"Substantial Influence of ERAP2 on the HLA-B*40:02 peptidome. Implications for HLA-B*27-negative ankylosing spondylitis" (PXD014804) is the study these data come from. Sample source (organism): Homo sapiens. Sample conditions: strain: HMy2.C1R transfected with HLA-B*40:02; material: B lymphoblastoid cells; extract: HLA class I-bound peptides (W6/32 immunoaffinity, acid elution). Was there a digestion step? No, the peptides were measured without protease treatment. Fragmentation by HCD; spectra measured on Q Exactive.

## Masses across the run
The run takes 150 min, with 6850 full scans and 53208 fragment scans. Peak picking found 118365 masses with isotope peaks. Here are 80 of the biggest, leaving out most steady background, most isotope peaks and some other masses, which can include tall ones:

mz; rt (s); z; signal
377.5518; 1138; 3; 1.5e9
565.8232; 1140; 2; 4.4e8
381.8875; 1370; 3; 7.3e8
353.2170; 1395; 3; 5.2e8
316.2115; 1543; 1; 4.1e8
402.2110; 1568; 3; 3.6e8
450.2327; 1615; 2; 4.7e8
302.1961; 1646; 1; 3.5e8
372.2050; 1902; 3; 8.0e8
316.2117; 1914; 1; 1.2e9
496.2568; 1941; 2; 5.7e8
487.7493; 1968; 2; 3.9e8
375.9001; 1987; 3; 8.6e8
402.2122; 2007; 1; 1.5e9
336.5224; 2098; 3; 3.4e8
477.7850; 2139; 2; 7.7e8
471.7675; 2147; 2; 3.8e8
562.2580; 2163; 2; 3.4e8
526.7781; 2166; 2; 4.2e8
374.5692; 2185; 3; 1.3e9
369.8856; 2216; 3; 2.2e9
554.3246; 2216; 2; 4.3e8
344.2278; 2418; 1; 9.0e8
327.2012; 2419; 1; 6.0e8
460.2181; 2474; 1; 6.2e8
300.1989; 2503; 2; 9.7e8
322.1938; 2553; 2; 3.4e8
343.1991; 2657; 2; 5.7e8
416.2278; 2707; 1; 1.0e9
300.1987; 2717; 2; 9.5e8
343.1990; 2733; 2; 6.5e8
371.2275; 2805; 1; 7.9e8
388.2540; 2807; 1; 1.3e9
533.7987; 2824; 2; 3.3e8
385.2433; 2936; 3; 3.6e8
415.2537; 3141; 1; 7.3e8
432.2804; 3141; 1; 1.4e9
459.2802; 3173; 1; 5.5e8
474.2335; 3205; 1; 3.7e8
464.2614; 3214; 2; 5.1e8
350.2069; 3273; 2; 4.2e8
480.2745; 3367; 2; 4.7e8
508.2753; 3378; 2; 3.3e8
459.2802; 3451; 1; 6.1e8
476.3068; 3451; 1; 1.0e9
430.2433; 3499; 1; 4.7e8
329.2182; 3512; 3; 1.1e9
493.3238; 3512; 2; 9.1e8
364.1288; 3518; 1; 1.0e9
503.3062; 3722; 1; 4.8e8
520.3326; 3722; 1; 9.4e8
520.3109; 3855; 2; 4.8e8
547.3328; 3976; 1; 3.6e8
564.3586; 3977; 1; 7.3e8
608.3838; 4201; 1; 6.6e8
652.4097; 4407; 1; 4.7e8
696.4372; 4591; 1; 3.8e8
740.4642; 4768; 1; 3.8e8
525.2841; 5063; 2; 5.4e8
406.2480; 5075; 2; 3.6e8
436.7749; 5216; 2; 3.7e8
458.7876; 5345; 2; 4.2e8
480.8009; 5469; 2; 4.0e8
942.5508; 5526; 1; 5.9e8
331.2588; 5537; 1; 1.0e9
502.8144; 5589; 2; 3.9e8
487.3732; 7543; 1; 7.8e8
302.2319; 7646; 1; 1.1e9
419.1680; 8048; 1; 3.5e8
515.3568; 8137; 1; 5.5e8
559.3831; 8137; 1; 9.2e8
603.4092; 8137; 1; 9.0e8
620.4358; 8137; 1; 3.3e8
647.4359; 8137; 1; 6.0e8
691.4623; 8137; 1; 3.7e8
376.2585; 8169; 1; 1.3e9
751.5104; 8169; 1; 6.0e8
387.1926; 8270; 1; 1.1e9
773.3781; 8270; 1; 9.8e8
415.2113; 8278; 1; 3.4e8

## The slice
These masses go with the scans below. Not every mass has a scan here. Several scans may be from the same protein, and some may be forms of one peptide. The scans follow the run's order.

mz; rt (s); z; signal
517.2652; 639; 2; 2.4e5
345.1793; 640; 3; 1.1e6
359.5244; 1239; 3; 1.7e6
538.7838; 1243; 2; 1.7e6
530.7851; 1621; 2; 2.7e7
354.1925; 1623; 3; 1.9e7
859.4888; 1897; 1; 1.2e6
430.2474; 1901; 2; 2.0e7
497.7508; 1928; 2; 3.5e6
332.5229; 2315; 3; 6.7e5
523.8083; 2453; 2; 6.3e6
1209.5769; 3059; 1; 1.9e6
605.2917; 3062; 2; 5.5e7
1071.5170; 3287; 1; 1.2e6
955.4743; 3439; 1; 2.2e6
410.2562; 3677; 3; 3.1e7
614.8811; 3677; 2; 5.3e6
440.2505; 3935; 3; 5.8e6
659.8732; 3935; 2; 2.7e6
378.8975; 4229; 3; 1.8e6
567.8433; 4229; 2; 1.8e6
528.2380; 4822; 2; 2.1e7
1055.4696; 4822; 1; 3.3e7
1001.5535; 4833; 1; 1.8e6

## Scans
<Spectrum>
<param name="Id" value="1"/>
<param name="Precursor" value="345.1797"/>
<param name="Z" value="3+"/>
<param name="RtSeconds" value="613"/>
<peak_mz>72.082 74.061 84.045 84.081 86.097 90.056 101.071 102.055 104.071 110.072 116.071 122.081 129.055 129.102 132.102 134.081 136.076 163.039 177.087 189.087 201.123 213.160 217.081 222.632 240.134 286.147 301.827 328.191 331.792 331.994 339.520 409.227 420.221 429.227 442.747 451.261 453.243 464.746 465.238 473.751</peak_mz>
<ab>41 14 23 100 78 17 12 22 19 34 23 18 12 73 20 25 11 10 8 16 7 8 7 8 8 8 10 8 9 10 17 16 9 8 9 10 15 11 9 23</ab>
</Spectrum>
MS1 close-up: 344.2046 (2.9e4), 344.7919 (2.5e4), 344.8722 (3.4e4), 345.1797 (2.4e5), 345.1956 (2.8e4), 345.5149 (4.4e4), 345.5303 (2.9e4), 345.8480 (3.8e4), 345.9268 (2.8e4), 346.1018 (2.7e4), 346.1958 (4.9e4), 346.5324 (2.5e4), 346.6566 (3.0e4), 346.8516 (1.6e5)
Interpretation: SERVEKQSA (0.98)
Source protein: SWI/SNF-related matrix-associated actin-dependent regulator of chromatin subfamily A member 2 (SMARCA2, P51531)
Interpreted peaks:
y1 90.056
y2 177.087
y7++ 409.227
y8++ 473.751
b2 217.081
b7++ 429.227
y8-H2O++ 464.746
y8-NH3++ 465.238
b7-H2O++ 420.221
a2 189.087
imm. V 72.082
imm. E-H2O 84.045
imm. K-NH3 84.081
imm. Q 101.071
imm. E 102.055

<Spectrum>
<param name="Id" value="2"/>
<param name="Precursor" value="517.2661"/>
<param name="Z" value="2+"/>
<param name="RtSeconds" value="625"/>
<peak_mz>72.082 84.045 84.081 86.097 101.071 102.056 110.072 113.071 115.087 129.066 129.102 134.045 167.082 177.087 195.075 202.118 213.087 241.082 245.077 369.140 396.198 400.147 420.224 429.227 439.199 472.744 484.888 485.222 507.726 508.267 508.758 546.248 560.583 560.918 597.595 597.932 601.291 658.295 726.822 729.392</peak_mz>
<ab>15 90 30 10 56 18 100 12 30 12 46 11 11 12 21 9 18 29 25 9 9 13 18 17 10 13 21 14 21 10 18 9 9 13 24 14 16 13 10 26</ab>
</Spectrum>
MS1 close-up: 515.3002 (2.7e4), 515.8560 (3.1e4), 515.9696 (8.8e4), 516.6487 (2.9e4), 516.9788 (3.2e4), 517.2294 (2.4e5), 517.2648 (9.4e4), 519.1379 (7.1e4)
Interpretation: TERVDKQSA (0.55); else SERVEKQSA (0.20)
Interpreted peaks under the best match:
y2 177.087
b5 601.291
b6 729.392
b7++ 429.227
b8++ 472.744
b2-H2O 213.087
b7-H2O++ 420.224
precursor-H2O++ 508.267
precursor-NH3++ 508.758
imm. V 72.082
imm. E-H2O 84.045
imm. K-NH3 84.081
imm. Q 101.071
imm. E 102.056

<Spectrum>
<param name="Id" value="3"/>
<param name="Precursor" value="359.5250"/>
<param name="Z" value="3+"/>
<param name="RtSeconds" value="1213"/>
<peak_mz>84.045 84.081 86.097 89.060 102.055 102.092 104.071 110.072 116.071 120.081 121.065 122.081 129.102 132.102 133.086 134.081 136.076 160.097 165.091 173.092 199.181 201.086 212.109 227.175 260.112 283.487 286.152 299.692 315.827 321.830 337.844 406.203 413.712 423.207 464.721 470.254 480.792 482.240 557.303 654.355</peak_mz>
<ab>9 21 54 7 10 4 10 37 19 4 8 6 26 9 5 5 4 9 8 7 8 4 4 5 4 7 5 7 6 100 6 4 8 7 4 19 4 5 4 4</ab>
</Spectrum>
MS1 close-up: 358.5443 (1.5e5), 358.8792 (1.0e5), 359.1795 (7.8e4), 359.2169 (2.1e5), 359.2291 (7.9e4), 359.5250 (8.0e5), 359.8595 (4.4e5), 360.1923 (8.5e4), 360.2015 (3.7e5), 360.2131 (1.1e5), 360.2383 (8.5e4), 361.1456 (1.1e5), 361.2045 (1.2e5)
Interpretation: HERPPGRDI (0.99)
Source protein: Apoptosis-stimulating of p53 protein 2 (TP53BP2, Q13625)
Interpreted peaks:
y1 132.102
y5 557.303
y6 654.355
y8++ 470.254
b3 423.207
b3++ 212.109
b8-NH3++ 464.721
imm. E-H2O 84.045
imm. L/I 86.097
imm. E 102.055
imm. H 110.072

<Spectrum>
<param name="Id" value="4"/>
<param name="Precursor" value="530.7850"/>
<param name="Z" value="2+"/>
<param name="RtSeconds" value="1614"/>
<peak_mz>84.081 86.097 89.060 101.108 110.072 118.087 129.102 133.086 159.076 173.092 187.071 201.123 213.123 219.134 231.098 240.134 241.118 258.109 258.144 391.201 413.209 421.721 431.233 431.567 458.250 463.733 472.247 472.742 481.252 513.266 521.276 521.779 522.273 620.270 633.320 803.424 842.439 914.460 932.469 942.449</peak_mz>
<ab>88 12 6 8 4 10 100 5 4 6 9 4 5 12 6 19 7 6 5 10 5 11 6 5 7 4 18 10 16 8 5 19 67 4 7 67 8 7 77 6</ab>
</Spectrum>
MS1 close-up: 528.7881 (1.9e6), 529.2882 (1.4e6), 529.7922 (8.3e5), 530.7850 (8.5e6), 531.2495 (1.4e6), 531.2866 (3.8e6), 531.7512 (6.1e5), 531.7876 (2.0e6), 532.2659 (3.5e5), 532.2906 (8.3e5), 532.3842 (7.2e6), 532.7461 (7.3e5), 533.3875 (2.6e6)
Interpretation: KEGIREETV (0.99)
Source protein: Proteasome subunit beta type-1 (PSMB1, P20618)
Interpreted peaks:
y1 118.087
y2 219.134
y5 633.320
y7 803.424
y8 932.469
b2 258.144
b7 842.439
b7++ 421.721
b8++ 472.247
y2-H2O 201.123
y8-H2O 914.460
b2-H2O 240.134
b2-NH3 241.118
b7-NH3++ 413.209
b8-NH3++ 463.733
a1 101.108
precursor-H2O++ 521.779
precursor-NH3++ 522.273
int. EG-CO 159.076
int. EG 187.071
int. ET 231.098
imm. K-NH3 84.081
imm. L/I 86.097

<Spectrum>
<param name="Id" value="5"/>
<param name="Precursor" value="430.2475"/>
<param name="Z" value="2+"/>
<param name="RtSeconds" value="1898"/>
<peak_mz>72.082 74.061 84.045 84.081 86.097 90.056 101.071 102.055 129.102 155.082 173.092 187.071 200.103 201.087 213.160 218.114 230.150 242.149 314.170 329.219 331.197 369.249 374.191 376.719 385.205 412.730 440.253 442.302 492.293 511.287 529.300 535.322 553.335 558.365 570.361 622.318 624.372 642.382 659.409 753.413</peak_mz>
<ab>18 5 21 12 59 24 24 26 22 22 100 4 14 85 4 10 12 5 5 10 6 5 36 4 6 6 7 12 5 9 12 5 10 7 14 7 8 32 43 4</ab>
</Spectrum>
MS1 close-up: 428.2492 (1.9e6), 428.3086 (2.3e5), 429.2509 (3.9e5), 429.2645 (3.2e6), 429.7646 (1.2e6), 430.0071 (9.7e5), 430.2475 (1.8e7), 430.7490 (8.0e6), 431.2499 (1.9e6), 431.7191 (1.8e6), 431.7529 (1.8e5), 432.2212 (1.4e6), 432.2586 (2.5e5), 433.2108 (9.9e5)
Interpretation: AGIVTSLQA (0.45); else AETKVLQA (0.30); else ATTALALQA (0.10)
Interpreted peaks under the best match:
y1 90.056
y2 218.114
y3 331.197
b3 242.149
b6 529.300
b7 642.382
y2-H2O 200.103
y2-NH3 201.087
y3-NH3 314.170
b6-H2O 511.287
b7-H2O 624.372
b8-NH3 753.413
a2 101.071
int. IV 213.160
imm. V 72.082
imm. T 74.061
imm. Q-NH3 84.045
imm. L/I 86.097

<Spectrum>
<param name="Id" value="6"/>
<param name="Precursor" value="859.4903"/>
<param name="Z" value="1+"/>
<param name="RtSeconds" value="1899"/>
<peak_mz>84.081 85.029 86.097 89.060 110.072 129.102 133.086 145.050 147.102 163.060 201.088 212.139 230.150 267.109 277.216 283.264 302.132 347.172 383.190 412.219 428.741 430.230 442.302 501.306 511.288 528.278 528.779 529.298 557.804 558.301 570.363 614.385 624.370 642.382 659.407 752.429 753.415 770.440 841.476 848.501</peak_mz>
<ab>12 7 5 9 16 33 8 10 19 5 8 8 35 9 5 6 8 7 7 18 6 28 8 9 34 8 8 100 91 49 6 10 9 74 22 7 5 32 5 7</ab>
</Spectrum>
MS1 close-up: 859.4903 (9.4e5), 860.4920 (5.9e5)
Interpretation: AETKVLQA (0.99)
Source protein: Protein ZNRD2 (ZNRD2, O60232)
Interpreted peaks:
y6 659.407
b2 201.088
b3 302.132
b4 430.230
b5 529.298
b6 642.382
b7 770.440
b4-H2O 412.219
b5-H2O 511.288
b6-H2O 624.370
b7-H2O 752.429
b7-NH3 753.415
a5 501.306
a6 614.385
precursor-H2O 841.476
int. TK-H2O 212.139
int. TK 230.150
int. TKVL 442.302
imm. K-NH3 84.081
imm. L/I 86.097

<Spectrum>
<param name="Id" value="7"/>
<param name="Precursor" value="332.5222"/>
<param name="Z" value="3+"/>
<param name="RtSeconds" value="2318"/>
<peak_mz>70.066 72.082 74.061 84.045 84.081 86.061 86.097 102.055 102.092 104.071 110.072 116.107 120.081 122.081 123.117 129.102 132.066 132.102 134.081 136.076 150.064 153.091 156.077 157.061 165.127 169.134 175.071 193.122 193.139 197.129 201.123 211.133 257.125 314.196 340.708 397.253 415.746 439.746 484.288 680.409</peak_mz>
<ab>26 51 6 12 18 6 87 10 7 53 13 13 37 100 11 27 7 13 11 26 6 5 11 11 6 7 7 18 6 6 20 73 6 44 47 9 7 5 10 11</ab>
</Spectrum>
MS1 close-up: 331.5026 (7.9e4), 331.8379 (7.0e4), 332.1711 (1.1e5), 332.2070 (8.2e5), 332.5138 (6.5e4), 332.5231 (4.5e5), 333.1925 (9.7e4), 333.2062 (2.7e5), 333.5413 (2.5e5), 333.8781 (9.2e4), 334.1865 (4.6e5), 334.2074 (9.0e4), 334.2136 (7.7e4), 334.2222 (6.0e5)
Interpretation: SDLPVKVTH (0.99)
Source protein: SWI/SNF-related matrix-associated actin-dependent regulator of chromatin subfamily A member 2 (SMARCA2, P51531)
Interpreted peaks:
y1 156.077
y2 257.125
y4 484.288
y6 680.409
y6++ 340.708
y7++ 397.253
a2 175.071
imm. P 70.066
imm. V 72.082
imm. T 74.061
imm. K-NH3 84.081
imm. L/I 86.097
imm. H 110.072

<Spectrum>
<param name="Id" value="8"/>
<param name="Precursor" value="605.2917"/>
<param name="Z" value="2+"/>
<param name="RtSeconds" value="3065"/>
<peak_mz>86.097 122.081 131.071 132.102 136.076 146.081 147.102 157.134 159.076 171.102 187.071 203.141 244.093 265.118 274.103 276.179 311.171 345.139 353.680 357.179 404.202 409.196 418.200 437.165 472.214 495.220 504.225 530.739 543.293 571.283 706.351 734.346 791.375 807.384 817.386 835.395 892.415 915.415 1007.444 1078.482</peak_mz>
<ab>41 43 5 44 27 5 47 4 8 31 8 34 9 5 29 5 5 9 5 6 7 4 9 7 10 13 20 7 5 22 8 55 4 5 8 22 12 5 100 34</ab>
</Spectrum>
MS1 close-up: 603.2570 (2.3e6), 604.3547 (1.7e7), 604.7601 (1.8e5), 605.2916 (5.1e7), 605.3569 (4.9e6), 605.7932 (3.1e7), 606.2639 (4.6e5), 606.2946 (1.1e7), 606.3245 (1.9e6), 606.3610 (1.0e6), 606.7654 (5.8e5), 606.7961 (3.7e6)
Interpretation: AERDVYTGDAL (0.99)
Source protein: Proteasome subunit beta type-1 (PSMB1, P20618)
Interpreted peaks:
y1 132.102
y2 203.141
b4 472.214
b5 571.283
b6 734.346
b7 835.395
b7++ 418.200
b8 892.415
b9 1007.444
b9++ 504.225
b10 1078.482
y4-H2O 357.179
b7-H2O 817.386
b7-H2O++ 409.196
b9-H2O++ 495.220
b10-H2O++ 530.739
a5 543.293
a6 706.351
int. TG 159.076
int. DA 187.071
int. GDA 244.093
int. YT 265.118
int. TGD 274.103
int. TGDA 345.139
int. YTGD 437.165
imm. L/I 86.097
imm. Y 136.076

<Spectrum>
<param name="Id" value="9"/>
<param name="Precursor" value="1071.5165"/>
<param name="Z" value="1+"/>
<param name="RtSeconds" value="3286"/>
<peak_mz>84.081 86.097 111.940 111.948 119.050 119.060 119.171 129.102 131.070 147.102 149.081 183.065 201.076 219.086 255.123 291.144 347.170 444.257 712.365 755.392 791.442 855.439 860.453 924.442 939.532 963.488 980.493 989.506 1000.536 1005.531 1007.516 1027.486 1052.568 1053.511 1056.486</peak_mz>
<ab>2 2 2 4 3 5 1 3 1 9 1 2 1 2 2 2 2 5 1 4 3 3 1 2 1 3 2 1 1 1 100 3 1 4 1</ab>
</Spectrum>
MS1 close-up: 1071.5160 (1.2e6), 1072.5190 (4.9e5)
Interpretation: TDRVM[+15.9949]TVSF (0.60)
Source protein: Histone deacetylase 2 (HDAC2, Q92769) (or a close relative), if the peptide is right
Interpreted peaks:
y7 855.439
y7-CH4SO 791.442
precursor-CH4SO 1007.516
precursor-H2O 1053.511

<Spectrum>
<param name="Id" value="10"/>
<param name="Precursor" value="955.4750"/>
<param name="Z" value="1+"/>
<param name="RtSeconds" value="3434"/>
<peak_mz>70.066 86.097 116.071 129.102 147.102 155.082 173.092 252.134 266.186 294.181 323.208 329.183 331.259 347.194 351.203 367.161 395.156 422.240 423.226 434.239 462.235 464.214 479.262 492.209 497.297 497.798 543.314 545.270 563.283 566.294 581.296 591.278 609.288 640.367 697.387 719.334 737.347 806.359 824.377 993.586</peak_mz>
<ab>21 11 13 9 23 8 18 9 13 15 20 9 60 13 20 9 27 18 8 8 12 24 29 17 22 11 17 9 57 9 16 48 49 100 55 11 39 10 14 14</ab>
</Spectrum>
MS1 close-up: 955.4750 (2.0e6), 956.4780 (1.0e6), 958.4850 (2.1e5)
Interpretation: EEGPPVQSL (0.99)
Source protein: HCLS1-binding protein 3 (HS1BP3, Q53T59)
Interpreted peaks:
y3 347.194
y5 543.314
y6 640.367
y7 697.387
b6 609.288
b7 737.347
b8 824.377
y3-H2O 329.183
b4-H2O 395.156
b5-H2O 492.209
b6-H2O 591.278
b7-H2O 719.334
a6 581.296
int. GP 155.082
int. GPP 252.134
int. PPV 294.181
int. GPPV 351.203
int. PPVQ 422.240
imm. P 70.066
imm. L/I 86.097

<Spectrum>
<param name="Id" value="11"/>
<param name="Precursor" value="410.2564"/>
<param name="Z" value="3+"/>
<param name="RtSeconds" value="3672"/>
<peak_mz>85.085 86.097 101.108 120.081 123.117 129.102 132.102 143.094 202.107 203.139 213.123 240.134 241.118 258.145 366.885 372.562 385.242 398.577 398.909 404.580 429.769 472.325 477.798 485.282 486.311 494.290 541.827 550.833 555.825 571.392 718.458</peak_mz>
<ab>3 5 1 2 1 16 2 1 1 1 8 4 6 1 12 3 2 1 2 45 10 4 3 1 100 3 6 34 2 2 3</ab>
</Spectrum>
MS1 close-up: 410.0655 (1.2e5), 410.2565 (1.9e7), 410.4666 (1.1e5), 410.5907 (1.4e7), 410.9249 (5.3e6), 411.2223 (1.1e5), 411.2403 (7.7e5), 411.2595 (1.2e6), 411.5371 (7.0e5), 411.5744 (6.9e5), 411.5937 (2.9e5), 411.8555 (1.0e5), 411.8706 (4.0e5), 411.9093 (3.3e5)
Interpretation: KEPRFVLRAL (0.99)
Source protein: 26S proteasome non-ATPase regulatory subunit 3 (PSMD3, O43242)
Interpreted peaks:
y1 132.102
y2 203.139
y4 472.325
y5 571.392
y6 718.458
y8++ 486.311
y9++ 550.833
b2 258.145
y8-NH3++ 477.798
y9-H2O++ 541.827
b2-H2O 240.134
b2-NH3 241.118
a1 101.108
precursor-NH3+++ 404.580
imm. L/I 86.097
imm. F 120.081

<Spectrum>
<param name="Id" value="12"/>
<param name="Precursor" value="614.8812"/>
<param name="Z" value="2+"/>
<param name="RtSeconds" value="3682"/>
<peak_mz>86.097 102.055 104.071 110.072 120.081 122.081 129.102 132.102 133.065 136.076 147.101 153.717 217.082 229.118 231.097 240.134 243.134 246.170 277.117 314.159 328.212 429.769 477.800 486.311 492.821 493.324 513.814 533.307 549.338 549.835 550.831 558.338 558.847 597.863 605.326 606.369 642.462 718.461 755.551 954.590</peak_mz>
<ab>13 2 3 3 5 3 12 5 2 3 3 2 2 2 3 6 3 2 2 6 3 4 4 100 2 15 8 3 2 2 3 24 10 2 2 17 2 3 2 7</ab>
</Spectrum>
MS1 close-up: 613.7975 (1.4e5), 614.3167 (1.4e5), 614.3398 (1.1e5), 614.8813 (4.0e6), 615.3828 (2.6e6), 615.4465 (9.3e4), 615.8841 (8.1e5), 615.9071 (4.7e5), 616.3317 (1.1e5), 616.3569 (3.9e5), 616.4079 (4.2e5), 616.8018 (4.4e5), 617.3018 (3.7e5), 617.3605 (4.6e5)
Same neutral mass as scan 11, in a different charge state and at about the same time. Shared peaks include scan 11's y1, y6, y8++ and y9++.
Interpretation: KEPRFVLRAL (0.99)
Source protein: 26S proteasome non-ATPase regulatory subunit 3 (PSMD3, O43242)
Interpreted peaks:
y1 132.102
y6 718.461
y8++ 486.311
y9++ 550.831
b8++ 513.814
b9++ 549.338
y8-NH3 954.590
y8-NH3++ 477.800
b2-H2O 240.134
precursor-NH3++ 606.369
imm. L/I 86.097
imm. E 102.055
imm. F 120.081
b9++ isotope 549.835

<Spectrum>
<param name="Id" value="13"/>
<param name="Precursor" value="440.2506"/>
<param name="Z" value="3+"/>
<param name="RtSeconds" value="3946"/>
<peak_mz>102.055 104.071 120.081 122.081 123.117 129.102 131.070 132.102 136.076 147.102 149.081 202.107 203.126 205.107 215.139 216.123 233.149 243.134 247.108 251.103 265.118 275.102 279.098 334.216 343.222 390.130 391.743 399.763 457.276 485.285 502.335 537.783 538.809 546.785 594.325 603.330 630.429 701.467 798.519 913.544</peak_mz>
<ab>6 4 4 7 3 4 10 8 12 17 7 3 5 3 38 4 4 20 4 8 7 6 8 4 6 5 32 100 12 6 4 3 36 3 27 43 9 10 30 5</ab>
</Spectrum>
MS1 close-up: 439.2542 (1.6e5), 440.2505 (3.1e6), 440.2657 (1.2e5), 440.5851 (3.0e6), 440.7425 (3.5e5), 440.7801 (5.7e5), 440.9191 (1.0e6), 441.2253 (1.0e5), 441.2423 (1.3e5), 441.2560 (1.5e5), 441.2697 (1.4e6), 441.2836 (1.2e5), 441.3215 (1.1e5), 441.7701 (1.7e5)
Interpretation: LEYDPAKRITL (0.99)
Source protein: Dual specificity protein kinase CLK1 (CLK1, P49759)
Interpreted peaks:
y1 132.102
y2 233.149
y4 502.335
y5 630.429
y6 701.467
y7 798.519
y7++ 399.763
y8 913.544
y8++ 457.276
y9++ 538.809
y10++ 603.330
b2 243.134
b10++ 594.325
a2 215.139
int. YD-CO 251.103
int. YD 279.098
imm. E 102.055
imm. Y 136.076

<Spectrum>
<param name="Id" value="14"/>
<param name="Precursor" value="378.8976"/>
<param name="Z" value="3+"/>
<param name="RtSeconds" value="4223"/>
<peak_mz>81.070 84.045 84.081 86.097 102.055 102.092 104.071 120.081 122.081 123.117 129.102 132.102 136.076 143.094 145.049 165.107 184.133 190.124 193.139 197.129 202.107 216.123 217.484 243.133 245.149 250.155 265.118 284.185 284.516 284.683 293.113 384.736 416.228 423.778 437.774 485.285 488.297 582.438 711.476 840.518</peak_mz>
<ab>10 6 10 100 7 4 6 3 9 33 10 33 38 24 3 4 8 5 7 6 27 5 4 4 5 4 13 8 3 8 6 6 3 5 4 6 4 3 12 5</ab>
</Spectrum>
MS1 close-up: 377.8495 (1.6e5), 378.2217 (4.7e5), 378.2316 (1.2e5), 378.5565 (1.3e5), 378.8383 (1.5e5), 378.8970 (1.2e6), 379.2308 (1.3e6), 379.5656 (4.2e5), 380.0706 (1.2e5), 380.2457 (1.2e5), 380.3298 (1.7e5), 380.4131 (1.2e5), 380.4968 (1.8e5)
Interpretation: YEKVKLLEI (0.90)
Source protein: Pre-mRNA-splicing factor SYF2 (SYF2, O95926)
Interpreted peaks:
y1 132.102
b2 293.113
b7++ 437.774
y2-H2O 243.133
a2 265.118
imm. E-H2O 84.045
imm. K-NH3 84.081
imm. L/I 86.097
imm. E 102.055
imm. Y 136.076

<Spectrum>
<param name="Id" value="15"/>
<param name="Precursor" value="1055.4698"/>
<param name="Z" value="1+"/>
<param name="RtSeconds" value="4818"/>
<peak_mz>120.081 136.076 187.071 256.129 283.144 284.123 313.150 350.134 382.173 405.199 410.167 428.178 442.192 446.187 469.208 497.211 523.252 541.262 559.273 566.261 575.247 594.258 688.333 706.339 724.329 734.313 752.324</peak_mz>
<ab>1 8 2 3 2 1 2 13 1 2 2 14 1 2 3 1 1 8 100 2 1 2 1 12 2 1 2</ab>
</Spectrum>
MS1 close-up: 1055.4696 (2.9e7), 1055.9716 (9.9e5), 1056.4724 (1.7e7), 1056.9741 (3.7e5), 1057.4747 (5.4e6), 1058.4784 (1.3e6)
Interpretation: GEYFPGTGDL (0.99)
Source protein: Histone deacetylase 2 (HDAC2, Q92769) (or a close relative)
Interpreted peaks:
y4 405.199
y6 559.273
y7 706.339
b2 187.071
b3 350.134
b5 594.258
b7 752.324
y6-H2O 541.262
y7-H2O 688.333
b7-H2O 734.313
a5 566.261
a7 724.329
int. PGT 256.129
int. PGTG 313.150
int. PGTGD 428.178
imm. F 120.081
imm. Y 136.076

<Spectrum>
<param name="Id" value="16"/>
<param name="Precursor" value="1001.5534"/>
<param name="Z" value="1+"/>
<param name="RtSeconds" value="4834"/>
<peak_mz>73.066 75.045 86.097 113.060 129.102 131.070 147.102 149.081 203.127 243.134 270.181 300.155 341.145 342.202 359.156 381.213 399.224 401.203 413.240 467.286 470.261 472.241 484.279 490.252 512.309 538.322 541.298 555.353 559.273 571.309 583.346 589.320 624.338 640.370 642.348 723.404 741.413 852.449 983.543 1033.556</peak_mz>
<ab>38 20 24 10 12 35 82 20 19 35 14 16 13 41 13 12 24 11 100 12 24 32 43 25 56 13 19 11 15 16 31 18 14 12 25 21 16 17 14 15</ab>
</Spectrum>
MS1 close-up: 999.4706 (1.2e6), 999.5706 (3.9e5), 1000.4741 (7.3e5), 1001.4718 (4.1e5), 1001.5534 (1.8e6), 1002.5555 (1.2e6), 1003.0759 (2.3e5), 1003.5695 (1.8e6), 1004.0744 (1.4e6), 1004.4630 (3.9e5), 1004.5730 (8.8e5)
Interpretation: LEVAVAGTEL (0.99)
Source protein: U3 small nucleolar RNA-associated protein 6 homolog (UTP6, Q9NYH9)
Interpreted peaks:
y5 490.252
y6 589.320
b2 243.134
b3 342.202
b4 413.240
b5 512.309
b6 583.346
b7 640.370
b8 741.413
y4-H2O 401.203
y5-H2O 472.241
y6-H2O 571.309
y7-H2O 642.348
b8-H2O 723.404
b9-H2O 852.449
a6 555.353
precursor-H2O 983.543
int. VAV 270.181
int. EVA 300.155
int. AGTE 359.156
int. EVAV 399.224
imm. L/I 86.097

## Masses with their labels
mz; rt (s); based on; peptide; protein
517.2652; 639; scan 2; TERVDKQSA (uncertain); -
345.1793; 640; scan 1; SERVEKQSA; SMARCA2
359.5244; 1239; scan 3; HERPPGRDI; TP53BP2
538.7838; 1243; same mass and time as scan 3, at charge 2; HERPPGRDI; TP53BP2
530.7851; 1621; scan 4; KEGIREETV; PSMB1
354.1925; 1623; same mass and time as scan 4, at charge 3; KEGIREETV; PSMB1
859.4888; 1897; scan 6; AETKVLQA; ZNRD2
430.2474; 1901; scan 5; AGIVTSLQA (only a guess); -
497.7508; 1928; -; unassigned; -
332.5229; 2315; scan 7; SDLPVKVTH; SMARCA2
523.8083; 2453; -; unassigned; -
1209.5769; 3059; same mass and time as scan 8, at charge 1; AERDVYTGDAL; PSMB1
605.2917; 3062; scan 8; AERDVYTGDAL; PSMB1
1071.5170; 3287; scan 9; TDRVM[+15.9949]TVSF (uncertain); HDAC2 (or a close relative), if the peptide is right
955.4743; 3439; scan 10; EEGPPVQSL; HS1BP3
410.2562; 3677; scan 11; KEPRFVLRAL; PSMD3
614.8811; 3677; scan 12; KEPRFVLRAL; PSMD3
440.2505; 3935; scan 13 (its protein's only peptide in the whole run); LEYDPAKRITL; CLK1 (rests on one peptide)
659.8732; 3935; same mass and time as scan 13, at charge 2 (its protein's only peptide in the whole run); LEYDPAKRITL; CLK1 (rests on one peptide)
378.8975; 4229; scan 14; YEKVKLLEI; SYF2
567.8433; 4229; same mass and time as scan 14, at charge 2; YEKVKLLEI; SYF2
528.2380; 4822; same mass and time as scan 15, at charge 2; GEYFPGTGDL; HDAC2 (or a close relative)
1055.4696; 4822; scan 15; GEYFPGTGDL; HDAC2 (or a close relative)
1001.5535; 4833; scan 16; LEVAVAGTEL; UTP6

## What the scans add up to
- Scans 1 and 7: 2 peptides of SWI/SNF-related matrix-associated actin-dependent regulator of chromatin subfamily A member 2 (SMARCA2, P51531). These scans cover residues 591-599 and 709-717 of its 1590 residues.
- Scans 4 and 8: 2 peptides of Proteasome subunit beta type-1 (PSMB1, P20618). These scans cover residues 211-221 and 228-236 of its 241 residues.